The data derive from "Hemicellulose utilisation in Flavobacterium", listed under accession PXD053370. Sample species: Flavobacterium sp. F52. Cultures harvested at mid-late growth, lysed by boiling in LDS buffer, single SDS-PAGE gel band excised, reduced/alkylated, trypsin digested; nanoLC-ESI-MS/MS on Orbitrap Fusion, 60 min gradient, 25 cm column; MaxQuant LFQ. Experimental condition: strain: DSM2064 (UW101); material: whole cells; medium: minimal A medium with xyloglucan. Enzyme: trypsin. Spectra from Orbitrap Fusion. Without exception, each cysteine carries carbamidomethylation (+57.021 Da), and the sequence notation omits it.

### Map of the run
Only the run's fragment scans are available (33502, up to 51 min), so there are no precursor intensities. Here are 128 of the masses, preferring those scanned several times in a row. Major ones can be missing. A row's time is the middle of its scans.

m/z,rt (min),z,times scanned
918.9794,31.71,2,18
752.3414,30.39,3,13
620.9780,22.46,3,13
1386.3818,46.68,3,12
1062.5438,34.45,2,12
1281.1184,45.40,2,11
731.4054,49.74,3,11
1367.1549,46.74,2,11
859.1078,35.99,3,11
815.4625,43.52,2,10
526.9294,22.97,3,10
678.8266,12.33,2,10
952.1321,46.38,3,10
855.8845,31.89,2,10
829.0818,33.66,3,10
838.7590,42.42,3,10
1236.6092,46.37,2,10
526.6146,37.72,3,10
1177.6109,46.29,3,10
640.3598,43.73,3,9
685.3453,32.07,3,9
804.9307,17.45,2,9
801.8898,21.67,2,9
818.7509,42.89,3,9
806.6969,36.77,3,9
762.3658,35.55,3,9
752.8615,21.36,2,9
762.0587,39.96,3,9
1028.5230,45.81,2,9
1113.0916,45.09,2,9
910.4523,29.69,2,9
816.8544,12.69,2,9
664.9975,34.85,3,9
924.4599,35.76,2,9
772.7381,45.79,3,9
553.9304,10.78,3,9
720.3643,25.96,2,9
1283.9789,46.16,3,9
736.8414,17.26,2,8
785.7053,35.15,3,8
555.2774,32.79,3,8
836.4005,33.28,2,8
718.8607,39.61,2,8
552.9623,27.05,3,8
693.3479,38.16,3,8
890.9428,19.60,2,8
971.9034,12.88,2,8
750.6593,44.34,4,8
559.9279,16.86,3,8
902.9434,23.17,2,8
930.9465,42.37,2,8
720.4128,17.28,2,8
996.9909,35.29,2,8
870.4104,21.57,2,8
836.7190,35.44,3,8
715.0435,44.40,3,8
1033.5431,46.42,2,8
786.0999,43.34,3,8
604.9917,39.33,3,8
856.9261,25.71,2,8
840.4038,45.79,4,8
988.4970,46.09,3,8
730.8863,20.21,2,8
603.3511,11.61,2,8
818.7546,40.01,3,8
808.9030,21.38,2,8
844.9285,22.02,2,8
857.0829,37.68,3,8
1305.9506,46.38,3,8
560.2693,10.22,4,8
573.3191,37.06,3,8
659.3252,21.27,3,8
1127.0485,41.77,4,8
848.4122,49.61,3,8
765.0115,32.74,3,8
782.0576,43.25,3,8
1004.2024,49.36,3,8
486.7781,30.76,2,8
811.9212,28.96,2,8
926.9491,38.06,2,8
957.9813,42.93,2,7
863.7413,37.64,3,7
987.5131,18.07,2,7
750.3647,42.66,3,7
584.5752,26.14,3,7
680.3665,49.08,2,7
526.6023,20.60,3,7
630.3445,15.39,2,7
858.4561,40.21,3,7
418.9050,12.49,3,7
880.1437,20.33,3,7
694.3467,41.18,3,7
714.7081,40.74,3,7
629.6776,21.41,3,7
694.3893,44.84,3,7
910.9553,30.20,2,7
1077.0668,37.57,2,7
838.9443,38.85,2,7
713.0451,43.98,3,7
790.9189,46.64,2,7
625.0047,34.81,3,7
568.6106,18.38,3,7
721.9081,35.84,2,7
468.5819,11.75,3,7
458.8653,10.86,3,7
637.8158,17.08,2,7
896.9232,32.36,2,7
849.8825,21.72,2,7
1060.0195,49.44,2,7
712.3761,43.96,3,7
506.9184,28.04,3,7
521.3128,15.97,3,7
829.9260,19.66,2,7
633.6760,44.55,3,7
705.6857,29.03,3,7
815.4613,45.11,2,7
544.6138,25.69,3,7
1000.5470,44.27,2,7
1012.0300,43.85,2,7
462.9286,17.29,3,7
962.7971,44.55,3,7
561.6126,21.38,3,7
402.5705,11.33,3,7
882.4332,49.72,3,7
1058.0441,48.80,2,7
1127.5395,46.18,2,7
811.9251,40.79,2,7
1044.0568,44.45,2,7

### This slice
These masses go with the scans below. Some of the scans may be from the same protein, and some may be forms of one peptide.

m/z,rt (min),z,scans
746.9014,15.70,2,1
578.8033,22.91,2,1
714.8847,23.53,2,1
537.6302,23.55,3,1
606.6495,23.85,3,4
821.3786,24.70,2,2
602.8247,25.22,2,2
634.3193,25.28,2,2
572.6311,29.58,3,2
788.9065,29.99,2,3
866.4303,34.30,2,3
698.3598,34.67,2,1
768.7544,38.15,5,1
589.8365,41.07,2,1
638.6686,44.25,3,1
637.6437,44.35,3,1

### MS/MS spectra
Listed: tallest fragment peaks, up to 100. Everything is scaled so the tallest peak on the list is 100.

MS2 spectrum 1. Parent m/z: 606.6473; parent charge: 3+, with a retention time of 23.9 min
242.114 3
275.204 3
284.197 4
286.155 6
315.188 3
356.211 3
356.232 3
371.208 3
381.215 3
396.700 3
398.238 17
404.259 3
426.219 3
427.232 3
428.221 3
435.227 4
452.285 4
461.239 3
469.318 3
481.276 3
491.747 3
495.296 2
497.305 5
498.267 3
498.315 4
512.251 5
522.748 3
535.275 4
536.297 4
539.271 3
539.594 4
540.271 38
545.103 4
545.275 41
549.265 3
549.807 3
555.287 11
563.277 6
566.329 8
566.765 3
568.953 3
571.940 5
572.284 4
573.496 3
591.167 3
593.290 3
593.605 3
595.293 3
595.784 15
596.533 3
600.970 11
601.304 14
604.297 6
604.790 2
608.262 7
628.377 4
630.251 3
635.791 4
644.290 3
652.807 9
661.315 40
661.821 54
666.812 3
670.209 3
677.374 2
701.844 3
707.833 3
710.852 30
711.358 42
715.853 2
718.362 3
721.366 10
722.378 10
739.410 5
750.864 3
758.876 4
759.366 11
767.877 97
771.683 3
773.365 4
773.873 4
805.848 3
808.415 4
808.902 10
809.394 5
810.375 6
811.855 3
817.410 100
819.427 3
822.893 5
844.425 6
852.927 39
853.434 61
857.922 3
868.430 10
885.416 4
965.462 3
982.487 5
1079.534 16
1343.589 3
Labelled peaks: 275.204 y2 +KK | 721.366 y6 | 868.430 y7 +F | 982.487 y8 +N | 491.747 y8++ | 1079.534 y9 +P | 540.271 y9++ | 604.297 y10++ +Q | 661.315 y11++ +N | 710.852 y12++ +V | 767.877 y13++ +N | 512.251 y13+++ | 817.410 y14++ +V | 545.275 y14+++ | 852.927 y15++ +A | 568.953 y15+++ | 284.197 b3 +LAV | 398.238 b4 +N | 497.305 b5 +V | 739.410 b7 +NQ | 426.219 y7-NH3++ | 965.462 y8-NH3 | 595.293 y10-H2O++ | 595.784 y10-NH3++ | 652.807 y11-NH3++ | 701.844 y12-H2O++ | 758.876 y13-H2O++ | 759.366 y13-NH3++ | 808.415 y14-H2O++ | 808.902 y14-NH3++ | 844.425 y15-NH3++ | 381.215 b4-NH3 | 722.378 b7-NH3 | 819.427 b8-NH3 | 600.970 prec-NH3+++ | 601.304 prec-NH3+++ 13C | 661.821 y11++ 13C | 711.358 y12++ 13C | 853.434 y15++ 13C
Top candidate: LAVNVNQPNFSTEEKK, 99%

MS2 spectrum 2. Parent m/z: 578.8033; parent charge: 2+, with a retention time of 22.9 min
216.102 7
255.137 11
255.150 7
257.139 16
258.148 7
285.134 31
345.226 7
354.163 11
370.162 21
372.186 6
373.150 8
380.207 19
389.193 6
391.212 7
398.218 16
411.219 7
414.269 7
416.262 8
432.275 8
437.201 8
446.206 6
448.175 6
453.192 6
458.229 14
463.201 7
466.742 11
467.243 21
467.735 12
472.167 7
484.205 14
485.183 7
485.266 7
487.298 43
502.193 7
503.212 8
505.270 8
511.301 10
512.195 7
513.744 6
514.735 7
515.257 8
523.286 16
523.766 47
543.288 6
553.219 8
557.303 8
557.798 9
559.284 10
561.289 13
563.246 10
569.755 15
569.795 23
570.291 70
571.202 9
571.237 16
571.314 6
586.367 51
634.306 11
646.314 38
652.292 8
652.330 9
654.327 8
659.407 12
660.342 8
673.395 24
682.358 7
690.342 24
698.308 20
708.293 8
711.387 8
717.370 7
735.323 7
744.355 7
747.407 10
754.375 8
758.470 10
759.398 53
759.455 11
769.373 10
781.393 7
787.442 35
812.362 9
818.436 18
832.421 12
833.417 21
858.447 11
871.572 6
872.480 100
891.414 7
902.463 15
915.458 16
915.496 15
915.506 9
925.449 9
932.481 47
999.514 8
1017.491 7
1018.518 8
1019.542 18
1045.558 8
Labelled peaks: 559.284 y5 | 646.314 y6 +S | 759.398 y7 +L | 872.480 y8 +L | 1019.542 y9 +F | 285.134 b2 +HF | 398.218 b3 +L | 511.301 b4 +L | 257.139 a2 | 570.291 prec-NH3++
Top candidate: HFLLSASPER, 90%

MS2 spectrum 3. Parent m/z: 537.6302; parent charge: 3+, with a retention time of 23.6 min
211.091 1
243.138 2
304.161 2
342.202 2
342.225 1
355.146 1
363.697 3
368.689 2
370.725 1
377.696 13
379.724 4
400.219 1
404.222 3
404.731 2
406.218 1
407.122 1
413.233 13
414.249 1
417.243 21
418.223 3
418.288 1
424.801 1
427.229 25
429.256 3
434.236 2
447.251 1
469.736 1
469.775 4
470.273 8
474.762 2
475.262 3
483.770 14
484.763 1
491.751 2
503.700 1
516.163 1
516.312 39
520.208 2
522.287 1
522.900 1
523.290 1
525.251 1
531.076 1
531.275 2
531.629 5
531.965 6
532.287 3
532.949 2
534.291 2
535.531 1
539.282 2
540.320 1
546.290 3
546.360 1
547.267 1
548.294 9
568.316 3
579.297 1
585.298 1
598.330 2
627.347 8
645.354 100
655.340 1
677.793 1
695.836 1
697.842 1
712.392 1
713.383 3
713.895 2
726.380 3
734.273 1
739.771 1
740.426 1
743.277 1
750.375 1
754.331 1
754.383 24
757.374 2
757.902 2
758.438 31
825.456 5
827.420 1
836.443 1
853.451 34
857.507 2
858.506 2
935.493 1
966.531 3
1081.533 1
Labelled peaks: 304.161 y2 +ER | 417.243 y3 +L | 516.312 y4 +V | 645.354 y5 +E | 758.438 y6 +I | 379.724 y6++ | 857.507 y7 +V | 429.256 y7++ | 522.287 y9++ +GE | 713.383 y12++ +RPE | 342.225 b3 +GKR | 568.316 b5 +PE | 754.383 b7 +GE | 377.696 b7++ | 853.451 b8 +V | 427.229 b8++ | 966.531 b9 +I | 483.770 b9++ | 548.294 b10++ +E | 400.219 y3-NH3 | 627.347 y5-H2O | 740.426 y6-H2O | 368.689 b7-H2O++ | 418.223 b8-H2O++ | 474.762 b9-H2O++ | 475.262 b9-NH3++ | 539.282 b10-H2O++ | 540.320 a5 | 825.456 a8 | 531.629 prec-H2O+++ | 342.202 internal EVI | 531.965 prec-H2O+++ 13C
Top candidate: GKRPEGEVIEVLER, 50% / GKRPEGEVIEVIER, 50%
Protein: Ribonuclease R (rnr, A0AAC9D122, Flavobacterium anhuiense)

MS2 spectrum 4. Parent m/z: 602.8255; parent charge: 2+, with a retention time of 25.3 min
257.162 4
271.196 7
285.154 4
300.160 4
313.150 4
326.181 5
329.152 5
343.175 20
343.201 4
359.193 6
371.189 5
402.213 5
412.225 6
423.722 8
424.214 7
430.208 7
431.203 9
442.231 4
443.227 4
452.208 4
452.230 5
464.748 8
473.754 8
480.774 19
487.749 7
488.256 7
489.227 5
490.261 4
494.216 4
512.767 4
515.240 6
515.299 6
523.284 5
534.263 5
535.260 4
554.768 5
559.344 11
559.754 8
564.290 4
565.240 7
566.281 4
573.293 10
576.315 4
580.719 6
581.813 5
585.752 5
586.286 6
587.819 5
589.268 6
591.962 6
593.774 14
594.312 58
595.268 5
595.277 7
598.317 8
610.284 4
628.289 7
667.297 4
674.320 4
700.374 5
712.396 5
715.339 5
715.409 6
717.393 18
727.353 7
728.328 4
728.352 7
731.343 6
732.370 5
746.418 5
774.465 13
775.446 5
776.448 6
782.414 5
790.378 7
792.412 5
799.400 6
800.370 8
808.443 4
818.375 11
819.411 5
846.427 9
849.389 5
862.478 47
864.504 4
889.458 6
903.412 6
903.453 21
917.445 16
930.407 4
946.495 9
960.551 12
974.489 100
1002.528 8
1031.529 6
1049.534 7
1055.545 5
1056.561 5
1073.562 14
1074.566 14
Labelled peaks: 775.446 y7 | 862.478 y8 +S | 343.175 b3 +RAD | 430.208 b4 +S | 674.320 b6 +PF | 731.343 b7 +G | 818.375 b8 +S | 917.445 b9 +V | 257.162 y5-H2O++ | 1031.529 y10-NH3 | 329.152 b6-NH3++ | 800.370 b8-H2O | 790.378 a8 | 889.458 a9 | 594.312 prec-NH3++
Top candidate: RADSPFGSVIR, 99%
Protein: Ribonuclease R (rnr, A0AAC9D122, Flavobacterium anhuiense)
Apparently also in the isolation window: FKAGAELEGAVN/2 at m/z 603.31, with 489.227 y5 | 717.393 b7 | 903.453 b9 | 974.489 b10 | 1073.562 b11

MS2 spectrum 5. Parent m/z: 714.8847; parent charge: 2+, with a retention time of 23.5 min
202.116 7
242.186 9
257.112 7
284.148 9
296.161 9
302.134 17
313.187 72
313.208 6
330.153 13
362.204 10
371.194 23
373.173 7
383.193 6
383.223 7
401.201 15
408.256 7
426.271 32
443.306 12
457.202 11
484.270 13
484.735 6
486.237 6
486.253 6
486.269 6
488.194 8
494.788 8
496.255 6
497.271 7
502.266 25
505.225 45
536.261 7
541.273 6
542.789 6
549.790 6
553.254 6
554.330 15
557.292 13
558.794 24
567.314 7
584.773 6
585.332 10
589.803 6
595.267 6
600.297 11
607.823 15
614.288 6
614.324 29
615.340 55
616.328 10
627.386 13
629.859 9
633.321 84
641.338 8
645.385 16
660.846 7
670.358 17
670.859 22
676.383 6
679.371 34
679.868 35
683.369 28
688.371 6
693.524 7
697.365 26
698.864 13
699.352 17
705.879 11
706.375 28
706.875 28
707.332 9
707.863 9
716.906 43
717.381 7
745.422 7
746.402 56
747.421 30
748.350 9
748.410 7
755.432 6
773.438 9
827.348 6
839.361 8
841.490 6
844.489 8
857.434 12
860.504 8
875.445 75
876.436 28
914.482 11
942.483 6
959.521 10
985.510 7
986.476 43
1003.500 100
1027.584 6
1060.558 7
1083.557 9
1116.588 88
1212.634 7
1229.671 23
Labelled peaks: 505.225 y4 | 633.321 y5 +K | 746.402 y6 +I | 875.445 y7 +E | 1003.500 y8 +Q | 1116.588 y9 +L | 558.794 y9++ | 1229.671 y10 +I | 615.340 y10++ | 679.371 y11++ +Q | 313.187 b3 +AQI | 426.271 b4 +L | 554.330 b5 +Q | 683.369 b6 +E | 373.173 y3-NH3 | 488.194 y4-NH3 | 857.434 y7-H2O | 986.476 y8-NH3 | 549.790 y9-H2O++ | 1212.634 y10-NH3 | 670.358 y11-H2O++ | 670.859 y11-NH3++ | 296.161 b3-NH3 | 408.256 b4-H2O | 705.879 prec-H2O++ | 706.375 prec-NH3++ | 242.186 internal IK | 371.194 internal LQE | 486.253 internal EIKD | 679.868 y11++ 13C | 706.875 prec-NH3++ 13C
Top candidate: AQILQEIKDNEK, 99%

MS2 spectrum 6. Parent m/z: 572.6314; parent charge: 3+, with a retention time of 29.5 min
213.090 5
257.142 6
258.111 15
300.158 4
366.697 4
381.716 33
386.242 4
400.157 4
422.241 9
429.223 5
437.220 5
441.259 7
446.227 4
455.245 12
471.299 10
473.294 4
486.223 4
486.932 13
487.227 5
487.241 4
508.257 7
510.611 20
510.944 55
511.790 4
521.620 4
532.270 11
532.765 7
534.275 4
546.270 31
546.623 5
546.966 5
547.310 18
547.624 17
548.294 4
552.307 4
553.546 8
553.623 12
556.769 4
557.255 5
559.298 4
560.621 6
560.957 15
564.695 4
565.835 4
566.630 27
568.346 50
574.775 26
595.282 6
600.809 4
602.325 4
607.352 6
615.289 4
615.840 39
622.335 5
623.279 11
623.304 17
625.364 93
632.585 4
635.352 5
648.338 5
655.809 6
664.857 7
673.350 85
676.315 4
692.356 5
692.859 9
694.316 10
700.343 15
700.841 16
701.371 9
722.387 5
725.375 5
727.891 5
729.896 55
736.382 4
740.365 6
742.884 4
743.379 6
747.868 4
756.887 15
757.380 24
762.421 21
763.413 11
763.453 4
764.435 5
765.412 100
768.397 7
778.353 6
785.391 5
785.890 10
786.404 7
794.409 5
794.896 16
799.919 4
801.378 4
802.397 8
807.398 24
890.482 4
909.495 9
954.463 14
Labelled peaks: 471.299 y5 | 568.346 y6 +P | 625.364 y7 +G | 762.421 y8 +H | 381.716 y8++ | 909.495 y9 +F | 455.245 y9++ | 511.790 y10++ +L | 547.310 y11++ +A | 615.840 y12++ +H | 673.350 y13++ +D | 729.896 y14++ +L | 486.932 y14+++ | 765.412 y15++ +A | 510.611 y15+++ | 553.623 y16+++ +E | 258.111 b3 +GEA | 486.223 b5 +LD | 623.279 b6 +H | 694.316 b7 +A | 807.398 b8 +L | 954.463 b9 +F | 546.270 b10++ +H | 574.775 b11++ +G | 623.304 b12++ +P | 700.343 b14++ +PG | 756.887 b15++ +L | 785.391 b16++ +G | 676.315 b7-H2O | 747.868 b15-H2O++ | 595.282 a6 | 566.630 prec-H2O+++ | 300.158 internal ALD | 422.241 internal PPGLG | 700.841 b14++ 13C
Top candidate: GEALDHALFHGPPGLGK, 99%
Protein: Holliday junction branch migration complex subunit RuvB (ruvB, A0A444VUT5, Flavobacterium anhuiense)

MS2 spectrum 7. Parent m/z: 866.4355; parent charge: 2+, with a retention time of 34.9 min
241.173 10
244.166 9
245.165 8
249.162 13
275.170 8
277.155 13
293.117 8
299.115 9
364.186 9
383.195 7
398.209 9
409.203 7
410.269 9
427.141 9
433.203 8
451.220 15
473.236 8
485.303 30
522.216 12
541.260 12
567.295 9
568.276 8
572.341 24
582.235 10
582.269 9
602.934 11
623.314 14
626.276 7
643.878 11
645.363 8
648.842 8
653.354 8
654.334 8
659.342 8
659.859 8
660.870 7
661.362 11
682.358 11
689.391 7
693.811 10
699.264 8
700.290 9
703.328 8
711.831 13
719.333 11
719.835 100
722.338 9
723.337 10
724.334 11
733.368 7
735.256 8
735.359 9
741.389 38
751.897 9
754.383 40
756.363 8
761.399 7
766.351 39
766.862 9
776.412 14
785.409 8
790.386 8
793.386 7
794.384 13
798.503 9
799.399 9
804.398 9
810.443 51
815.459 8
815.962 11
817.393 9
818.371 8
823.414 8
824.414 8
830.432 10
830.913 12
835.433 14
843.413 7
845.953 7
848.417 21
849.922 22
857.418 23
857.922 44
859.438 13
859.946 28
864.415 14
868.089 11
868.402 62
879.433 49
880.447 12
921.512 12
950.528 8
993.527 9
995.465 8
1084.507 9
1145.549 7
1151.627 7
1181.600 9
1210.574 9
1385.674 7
Labelled peaks: 409.203 y3 +YVQ | 766.351 y6 +GYH | 879.433 y7 +I | 277.155 b2 +YL | 364.186 b3 +S | 451.220 b4 +S | 793.386 b14++ | 719.835 y13-NH3++ | 433.203 b4-H2O | 722.338 b7-H2O | 249.162 a2 | 857.418 prec-H2O++ | 857.922 prec-NH3++
Top candidate: YLSSTSTLIGYHYVQ, 99%

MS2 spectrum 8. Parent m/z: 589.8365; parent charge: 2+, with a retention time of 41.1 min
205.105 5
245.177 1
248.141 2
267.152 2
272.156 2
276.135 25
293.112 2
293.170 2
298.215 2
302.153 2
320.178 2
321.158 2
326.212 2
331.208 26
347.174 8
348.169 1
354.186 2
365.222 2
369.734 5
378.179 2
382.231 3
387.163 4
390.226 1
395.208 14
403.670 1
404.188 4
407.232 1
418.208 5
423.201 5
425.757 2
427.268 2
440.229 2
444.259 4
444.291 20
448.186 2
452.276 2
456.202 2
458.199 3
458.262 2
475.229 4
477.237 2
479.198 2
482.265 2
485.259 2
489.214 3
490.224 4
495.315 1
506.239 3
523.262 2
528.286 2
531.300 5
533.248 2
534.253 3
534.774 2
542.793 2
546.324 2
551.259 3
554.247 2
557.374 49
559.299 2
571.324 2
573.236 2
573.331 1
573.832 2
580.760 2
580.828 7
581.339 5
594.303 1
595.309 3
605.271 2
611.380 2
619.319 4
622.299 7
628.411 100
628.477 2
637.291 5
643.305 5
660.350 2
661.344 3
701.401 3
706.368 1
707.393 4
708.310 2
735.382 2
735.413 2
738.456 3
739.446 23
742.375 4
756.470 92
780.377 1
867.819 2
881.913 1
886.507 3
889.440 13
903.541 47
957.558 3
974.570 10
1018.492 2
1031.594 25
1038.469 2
Labelled peaks: 331.208 y3 +GVR | 444.291 y4 +I | 557.374 y5 +L | 628.411 y6 +A | 756.470 y7 +Q | 903.541 y8 +F | 452.276 y8++ | 974.570 y9 +A | 1031.594 y10 +G | 276.135 b3 +FGA | 423.201 b4 +F | 551.259 b5 +Q | 622.299 b6 +A | 735.382 b7 +L | 427.268 y4-NH3 | 611.380 y6-NH3 | 739.446 y7-NH3 | 886.507 y8-NH3 | 957.558 y9-NH3 | 533.248 b5-H2O | 605.271 b6-NH3 | 248.141 a3 | 395.208 a4 | 523.262 a5 | 594.303 a6 | 580.828 prec-H2O++ | 418.208 internal AFQA
Top candidate: FGAFQALIGVR, 99%

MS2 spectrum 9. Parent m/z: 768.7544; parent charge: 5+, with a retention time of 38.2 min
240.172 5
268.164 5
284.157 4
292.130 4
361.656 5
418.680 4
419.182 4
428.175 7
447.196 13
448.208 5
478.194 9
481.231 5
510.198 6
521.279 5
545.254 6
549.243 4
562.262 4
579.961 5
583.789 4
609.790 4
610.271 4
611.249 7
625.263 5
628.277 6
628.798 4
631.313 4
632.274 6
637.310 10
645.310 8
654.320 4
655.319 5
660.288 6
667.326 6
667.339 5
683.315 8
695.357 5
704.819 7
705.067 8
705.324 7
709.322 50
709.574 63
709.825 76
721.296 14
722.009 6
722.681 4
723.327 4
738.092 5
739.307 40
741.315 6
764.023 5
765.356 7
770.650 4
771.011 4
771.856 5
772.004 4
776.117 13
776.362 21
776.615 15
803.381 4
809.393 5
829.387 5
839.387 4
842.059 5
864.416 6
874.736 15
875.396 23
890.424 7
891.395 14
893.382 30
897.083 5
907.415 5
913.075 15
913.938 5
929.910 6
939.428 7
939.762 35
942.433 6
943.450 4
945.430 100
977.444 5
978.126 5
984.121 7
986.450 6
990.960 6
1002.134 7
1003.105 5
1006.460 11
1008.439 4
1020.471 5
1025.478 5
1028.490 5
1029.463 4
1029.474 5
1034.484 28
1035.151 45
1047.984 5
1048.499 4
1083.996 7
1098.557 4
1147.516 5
Labelled peaks: 562.262 y4 | 545.254 y8++ | 683.315 y10++ +FE | 1147.516 y18++ | 874.736 y21+++ +TNI | 913.075 y22+++ +D | 945.430 y23+++ +P | 1002.134 y25+++ +GL | 1034.484 y26+++ +P | 510.198 b4 | 611.249 b5 +T | 739.307 b6 +Q | 893.382 b8 +PG | 1006.460 b9 +L | 721.296 b6-H2O | 829.387 b8-CH4SO | 268.164 internal PGL | 428.175 internal PDTN | 478.194 internal TM(+15.99)TQ
Top candidate: NFTM(+15.99)TQPGLPDTNIQDHSGYLQFEHKFDDNWK, 90%

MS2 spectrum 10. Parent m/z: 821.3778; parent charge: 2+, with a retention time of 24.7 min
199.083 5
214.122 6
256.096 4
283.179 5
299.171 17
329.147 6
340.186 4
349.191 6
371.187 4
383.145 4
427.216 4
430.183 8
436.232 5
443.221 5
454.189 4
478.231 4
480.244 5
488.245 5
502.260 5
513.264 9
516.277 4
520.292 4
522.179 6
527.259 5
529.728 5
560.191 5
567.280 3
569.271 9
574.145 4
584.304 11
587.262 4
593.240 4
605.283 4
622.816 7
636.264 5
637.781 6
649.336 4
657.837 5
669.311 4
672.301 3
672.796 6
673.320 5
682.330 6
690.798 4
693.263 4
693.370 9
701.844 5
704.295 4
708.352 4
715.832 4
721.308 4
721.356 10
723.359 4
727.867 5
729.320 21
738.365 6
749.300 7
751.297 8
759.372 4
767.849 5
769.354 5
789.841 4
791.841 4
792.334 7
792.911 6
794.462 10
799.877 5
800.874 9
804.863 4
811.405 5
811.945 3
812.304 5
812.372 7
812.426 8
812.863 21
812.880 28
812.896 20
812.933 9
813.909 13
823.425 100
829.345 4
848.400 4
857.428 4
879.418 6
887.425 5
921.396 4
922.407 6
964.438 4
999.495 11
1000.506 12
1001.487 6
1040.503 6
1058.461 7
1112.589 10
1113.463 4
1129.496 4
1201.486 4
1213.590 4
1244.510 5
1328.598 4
Labelled peaks: 636.264 y5 | 751.297 y6 +D | 921.396 y8 +GL | 1058.461 y9 +H | 529.728 y9++ | 1129.496 y10 +A | 1244.510 y11 +D | 672.301 y12++ +V | 729.320 y13++ +N | 299.171 b3 +ALN | 513.264 b5 +VD | 584.304 b6 +A | 721.356 b7 +H | 567.280 b6-NH3 | 693.370 a7 | 812.372 prec-H2O++ | 812.863 prec-NH3++
Top candidate: ALNVDAHGLDEMDNK, 99%
Protein: Holliday junction branch migration complex subunit RuvB (ruvB, A0A444VUT5, Flavobacterium anhuiense)

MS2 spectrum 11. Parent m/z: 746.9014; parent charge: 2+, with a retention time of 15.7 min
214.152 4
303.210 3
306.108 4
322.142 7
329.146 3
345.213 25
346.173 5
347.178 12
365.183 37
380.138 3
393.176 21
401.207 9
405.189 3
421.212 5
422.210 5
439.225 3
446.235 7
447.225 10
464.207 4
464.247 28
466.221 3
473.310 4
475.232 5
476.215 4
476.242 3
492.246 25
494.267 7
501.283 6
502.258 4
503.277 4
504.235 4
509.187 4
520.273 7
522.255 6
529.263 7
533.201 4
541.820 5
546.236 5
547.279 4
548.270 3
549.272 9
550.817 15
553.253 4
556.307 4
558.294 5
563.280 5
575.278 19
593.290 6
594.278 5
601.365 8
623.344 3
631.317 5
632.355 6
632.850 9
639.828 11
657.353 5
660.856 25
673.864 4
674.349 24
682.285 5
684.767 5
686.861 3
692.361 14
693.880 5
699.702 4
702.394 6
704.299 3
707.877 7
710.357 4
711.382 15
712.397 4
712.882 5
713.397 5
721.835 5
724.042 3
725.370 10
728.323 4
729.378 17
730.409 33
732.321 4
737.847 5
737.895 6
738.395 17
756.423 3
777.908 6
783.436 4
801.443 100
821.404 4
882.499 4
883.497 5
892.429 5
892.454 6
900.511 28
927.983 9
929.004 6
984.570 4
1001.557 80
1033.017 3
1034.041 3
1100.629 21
Labelled peaks: 345.213 y3 +PTK | 473.310 y4 +K | 601.365 y5 +Q | 730.409 y6 +E | 801.443 y7 +A | 900.511 y8 +V | 1001.557 y9 +T | 501.283 y9++ | 1100.629 y10 +V | 550.817 y10++ | 632.355 y11++ +Y | 660.856 y12++ +G | 711.382 y13++ +T | 393.176 b4 | 492.246 b5 +V | 593.290 b6 +T | 692.361 b7 +V | 892.429 b9 +AE | 712.397 y6-H2O | 783.436 y7-H2O | 882.499 y8-H2O | 883.497 y8-NH3 | 541.820 y10-H2O++ | 623.344 y11-H2O++ | 575.278 b6-H2O | 674.349 b7-H2O | 365.183 a4 | 464.247 a5 | 737.895 prec-H2O++ | 738.395 prec-NH3++ | 329.146 internal AEQ
Top candidate: ATGYVTVAEQKPTK, 99%
Protein: Serine/threonine-protein kinase pkn1 (pkn1_1, A0AAC9CYW9, Flavobacterium anhuiense)

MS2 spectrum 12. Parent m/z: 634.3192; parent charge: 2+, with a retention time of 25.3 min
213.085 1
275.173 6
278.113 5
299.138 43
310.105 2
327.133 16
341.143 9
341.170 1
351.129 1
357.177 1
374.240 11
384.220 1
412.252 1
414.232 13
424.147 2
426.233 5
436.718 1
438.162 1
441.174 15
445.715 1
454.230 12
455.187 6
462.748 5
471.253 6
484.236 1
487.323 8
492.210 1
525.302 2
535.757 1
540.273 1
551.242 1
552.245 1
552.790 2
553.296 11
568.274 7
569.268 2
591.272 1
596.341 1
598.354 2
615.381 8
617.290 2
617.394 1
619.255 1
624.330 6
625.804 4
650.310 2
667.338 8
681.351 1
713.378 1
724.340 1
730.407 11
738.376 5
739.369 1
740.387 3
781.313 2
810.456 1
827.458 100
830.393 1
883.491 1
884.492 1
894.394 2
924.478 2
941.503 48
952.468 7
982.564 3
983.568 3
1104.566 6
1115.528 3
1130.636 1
Labelled peaks: 275.173 y3 +AGK | 374.240 y4 +V | 487.323 y5 +I | 615.381 y6 +Q | 730.407 y7 +D | 827.458 y8 +P | 414.232 y8++ | 941.503 y9 +N | 471.253 y9++ | 1104.566 y10 +Y | 552.790 y10++ | 327.133 b2 +YY | 441.174 b3 +N | 781.313 b6 +PDQ | 894.394 b7 +I | 598.354 y6-NH3 | 713.378 y7-NH3 | 924.478 y9-NH3 | 462.748 y9-NH3++ | 424.147 b3-NH3 | 299.138 a2 | 625.804 prec-NH3++ | 213.085 internal PD | 278.113 internal YN | 341.143 internal PDQ | 357.177 internal DQI | 412.252 internal QIVA | 454.230 internal PDQI | 455.187 internal NPDQ | 553.296 internal PDQIV | 624.330 internal PDQIVA
Top candidate: YYNPDQIVAGK, 99%

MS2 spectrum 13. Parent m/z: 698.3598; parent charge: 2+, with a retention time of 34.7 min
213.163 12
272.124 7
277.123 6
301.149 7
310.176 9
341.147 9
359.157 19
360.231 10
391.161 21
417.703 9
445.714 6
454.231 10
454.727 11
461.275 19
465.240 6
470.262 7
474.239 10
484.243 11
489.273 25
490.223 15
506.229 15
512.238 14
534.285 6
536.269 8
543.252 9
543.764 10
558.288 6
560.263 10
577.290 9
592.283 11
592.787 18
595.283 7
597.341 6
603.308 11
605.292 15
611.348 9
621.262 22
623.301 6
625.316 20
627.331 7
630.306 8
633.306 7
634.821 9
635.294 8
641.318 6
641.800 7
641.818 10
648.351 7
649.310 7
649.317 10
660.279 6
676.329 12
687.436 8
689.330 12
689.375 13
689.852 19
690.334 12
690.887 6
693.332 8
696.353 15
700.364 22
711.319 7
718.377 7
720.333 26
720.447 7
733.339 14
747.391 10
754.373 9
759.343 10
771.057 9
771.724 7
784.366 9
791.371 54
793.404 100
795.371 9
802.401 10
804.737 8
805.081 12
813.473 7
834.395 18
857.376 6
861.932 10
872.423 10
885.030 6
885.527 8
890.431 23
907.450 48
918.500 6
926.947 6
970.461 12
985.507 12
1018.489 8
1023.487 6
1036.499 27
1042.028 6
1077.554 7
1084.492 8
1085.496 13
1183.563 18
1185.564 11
Labelled peaks: 310.176 y2 +YK | 512.238 y4 +SD | 625.316 y5 +L | 696.353 y6 +A | 793.404 y7 +P | 907.450 y8 +N | 454.231 y8++ | 1036.499 y9 +E | 1183.563 y10 +F | 592.283 y10++ | 641.818 y11++ +V | 213.163 b2 +LV | 360.231 b3 +F | 489.273 b4 +E | 603.308 b5 +N | 700.364 b6 +P | 890.431 y8-NH3 | 445.714 y8-NH3++ | 1018.489 y9-H2O | 633.306 y11-NH3++ | 754.373 b7-NH3 | 461.275 a4 | 689.852 prec-NH3++ | 341.147 internal ENP | 391.161 internal FEN | 484.243 internal PALSD
Top candidate: LVFENPALSDYK, 99%

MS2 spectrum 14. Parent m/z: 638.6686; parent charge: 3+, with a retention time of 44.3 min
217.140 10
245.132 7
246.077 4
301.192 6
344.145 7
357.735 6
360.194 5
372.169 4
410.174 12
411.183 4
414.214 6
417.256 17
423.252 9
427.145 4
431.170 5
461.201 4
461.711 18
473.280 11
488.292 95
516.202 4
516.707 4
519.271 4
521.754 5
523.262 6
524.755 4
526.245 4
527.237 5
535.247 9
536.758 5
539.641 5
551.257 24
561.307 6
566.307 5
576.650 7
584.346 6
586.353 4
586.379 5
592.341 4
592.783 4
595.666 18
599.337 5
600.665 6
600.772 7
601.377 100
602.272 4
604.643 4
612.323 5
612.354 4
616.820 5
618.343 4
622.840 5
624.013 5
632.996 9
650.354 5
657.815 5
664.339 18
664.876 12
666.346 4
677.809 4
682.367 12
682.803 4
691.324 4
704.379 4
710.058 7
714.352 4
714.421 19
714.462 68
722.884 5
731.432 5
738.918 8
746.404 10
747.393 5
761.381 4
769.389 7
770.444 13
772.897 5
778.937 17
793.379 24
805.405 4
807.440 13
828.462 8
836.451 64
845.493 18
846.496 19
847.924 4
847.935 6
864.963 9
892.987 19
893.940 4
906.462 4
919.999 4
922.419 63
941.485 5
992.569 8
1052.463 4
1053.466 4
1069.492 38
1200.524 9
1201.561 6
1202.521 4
Labelled peaks: 417.256 y3 +NRK | 488.292 y4 +A | 601.377 y5 +L | 301.192 y5++ | 714.462 y6 +L | 357.735 y6++ | 845.493 y7 +M | 423.252 y7++ | 992.569 y8 +F | 561.307 y9++ +E | 682.367 y11++ +IE | 738.918 y12++ +L | 807.440 y13++ +H | 551.257 b5 | 664.339 b6 +I | 793.379 b7 +E | 922.419 b8 +E | 461.711 b8++ | 1069.492 b9 +F | 535.247 b9++ | 1200.524 b10 +M | 600.772 b10++ | 584.346 y5-NH3 | 828.462 y7-NH3 | 616.820 y10-H2O++ | 1052.463 b9-NH3 | 526.245 b9-H2O++ | 523.262 a5 | 632.996 prec-NH3+++ | 245.132 internal ML | 846.496 y7 13C | 1053.466 b9-NH3 13C
Top candidate: DANHLIEEFMLLANRK, 99%
Protein: Ribonuclease R (rnr, A0AAC9D122, Flavobacterium anhuiense)

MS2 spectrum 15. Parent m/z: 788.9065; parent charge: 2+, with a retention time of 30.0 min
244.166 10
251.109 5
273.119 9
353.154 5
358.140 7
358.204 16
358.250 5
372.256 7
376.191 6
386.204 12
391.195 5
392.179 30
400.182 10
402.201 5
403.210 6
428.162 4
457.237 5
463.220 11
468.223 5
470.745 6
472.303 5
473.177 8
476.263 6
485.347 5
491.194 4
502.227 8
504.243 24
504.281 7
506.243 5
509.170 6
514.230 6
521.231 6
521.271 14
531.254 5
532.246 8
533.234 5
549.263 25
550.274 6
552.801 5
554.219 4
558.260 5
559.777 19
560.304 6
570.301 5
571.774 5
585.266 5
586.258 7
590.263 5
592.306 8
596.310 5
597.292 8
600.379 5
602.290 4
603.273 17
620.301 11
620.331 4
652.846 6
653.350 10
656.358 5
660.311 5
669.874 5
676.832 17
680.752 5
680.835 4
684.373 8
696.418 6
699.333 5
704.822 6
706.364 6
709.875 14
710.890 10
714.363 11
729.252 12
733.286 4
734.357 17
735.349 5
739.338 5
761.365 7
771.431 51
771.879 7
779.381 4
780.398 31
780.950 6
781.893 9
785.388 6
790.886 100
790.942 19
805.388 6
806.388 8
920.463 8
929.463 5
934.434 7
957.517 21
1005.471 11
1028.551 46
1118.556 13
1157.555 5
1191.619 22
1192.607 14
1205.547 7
Labelled peaks: 244.166 y2 +PK | 372.256 y3 +K | 485.347 y4 +L | 600.379 y5 +D | 771.431 y7 +GN | 957.517 y8 +W | 1028.551 y9 +A | 1191.619 y10 +Y | 596.310 y10++ | 652.846 y11++ +L | 709.875 y12++ +N | 273.119 b3 +TGN | 386.204 b4 +L | 549.263 b5 +Y | 620.301 b6 +A | 806.388 b7 +W | 1205.547 b11 | 470.745 y8-NH3++ | 531.254 b5-H2O | 532.246 b5-NH3 | 602.290 b6-H2O | 603.273 b6-NH3 | 521.271 a5 | 592.306 a6 | 780.398 prec-NH3++ | 391.195 internal NLY | 400.182 internal GNDL | 473.177 internal WGND
Top candidate: TGNLYAWGNDLKPK, 99%
Protein: Serine/threonine-protein kinase pkn1 (pkn1_1, A0AAC9CYW9, Flavobacterium anhuiense)

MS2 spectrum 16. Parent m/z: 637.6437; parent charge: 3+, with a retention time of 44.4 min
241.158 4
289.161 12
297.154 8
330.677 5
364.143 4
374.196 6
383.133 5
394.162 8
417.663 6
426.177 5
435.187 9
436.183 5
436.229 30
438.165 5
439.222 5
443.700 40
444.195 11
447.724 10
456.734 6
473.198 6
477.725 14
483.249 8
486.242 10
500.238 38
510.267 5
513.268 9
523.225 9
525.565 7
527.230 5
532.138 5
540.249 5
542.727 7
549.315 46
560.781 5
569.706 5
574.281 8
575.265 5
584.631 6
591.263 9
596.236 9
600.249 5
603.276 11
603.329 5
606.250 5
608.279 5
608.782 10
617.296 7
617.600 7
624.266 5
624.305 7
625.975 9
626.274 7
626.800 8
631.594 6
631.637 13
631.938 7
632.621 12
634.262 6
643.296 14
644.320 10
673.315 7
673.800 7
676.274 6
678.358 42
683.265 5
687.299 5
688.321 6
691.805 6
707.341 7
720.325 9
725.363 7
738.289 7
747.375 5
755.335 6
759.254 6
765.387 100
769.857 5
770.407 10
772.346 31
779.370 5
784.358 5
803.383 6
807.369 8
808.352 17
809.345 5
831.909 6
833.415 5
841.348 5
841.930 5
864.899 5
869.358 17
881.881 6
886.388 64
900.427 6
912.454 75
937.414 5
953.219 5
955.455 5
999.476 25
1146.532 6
Labelled peaks: 289.161 y2 +NR | 436.229 y3 +F | 549.315 y4 +I | 678.358 y5 +E | 765.387 y6 +S | 912.454 y7 +F | 456.734 y7++ | 513.268 y8++ +I | 473.198 b4 | 643.296 b6 +AV | 772.346 b7 +E | 886.388 b8 +N | 443.700 b8++ | 999.476 b9 +I | 500.238 b9++ | 1146.532 b10 +F | 617.296 b11++ +S | 330.677 y5-H2O++ | 747.375 y6-H2O | 374.196 y6-H2O++ | 447.724 y7-H2O++ | 626.274 b6-NH3 | 869.358 b8-NH3 | 435.187 b8-NH3++ | 608.279 b11-H2O++ | 608.782 b11-NH3++ | 803.383 b14-NH3++ | 631.637 prec-H2O+++
Top candidate: NDKDAVENIFSEIFNR, 99%

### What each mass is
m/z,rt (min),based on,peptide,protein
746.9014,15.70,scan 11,ATGYVTVAEQKPTK,Serine/threonine-protein kinase pkn1 (A0AAC9CYW9)
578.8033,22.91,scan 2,HFLLSASPER,-
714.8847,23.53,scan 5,AQILQEIKDNEK,-
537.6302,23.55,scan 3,GKRPEGEVIEVLER (I or L uncertain),rnr
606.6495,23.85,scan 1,LAVNVNQPNFSTEEKK,-
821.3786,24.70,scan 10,ALNVDAHGLDEMDNK,ruvB
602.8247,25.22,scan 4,RADSPFGSVIR,rnr
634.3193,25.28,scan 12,YYNPDQIVAGK,-
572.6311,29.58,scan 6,GEALDHALFHGPPGLGK,ruvB
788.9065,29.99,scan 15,TGNLYAWGNDLKPK,Serine/threonine-protein kinase pkn1 (A0AAC9CYW9)
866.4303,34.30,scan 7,YLSSTSTLIGYHYVQ,-
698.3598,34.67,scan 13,LVFENPALSDYK,-
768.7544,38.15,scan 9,NFTM(+15.99)TQPGLPDTNIQDHSGYLQFEHKFDDNWK,-
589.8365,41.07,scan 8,FGAFQALIGVR,-
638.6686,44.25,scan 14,DANHLIEEFMLLANRK,rnr
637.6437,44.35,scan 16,NDKDAVENIFSEIFNR,-

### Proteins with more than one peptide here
- Scans 3, 4 and 14: 3 peptides of Ribonuclease R (rnr, A0AAC9D122, Flavobacterium anhuiense). These scans cover residues 131-144, 199-209 and 463-478 of its 727 residues.
- Scans 6 and 10: 2 peptides of Holliday junction branch migration complex subunit RuvB (ruvB, A0A444VUT5, Flavobacterium anhuiense). These scans cover residues 52-68 and 253-267 of its 340 residues.
- Scans 11 and 15: 2 peptides of Serine/threonine-protein kinase pkn1 (pkn1_1, A0AAC9CYW9, Flavobacterium anhuiense). These scans cover residues 124-137 and 231-244 of its 376 residues.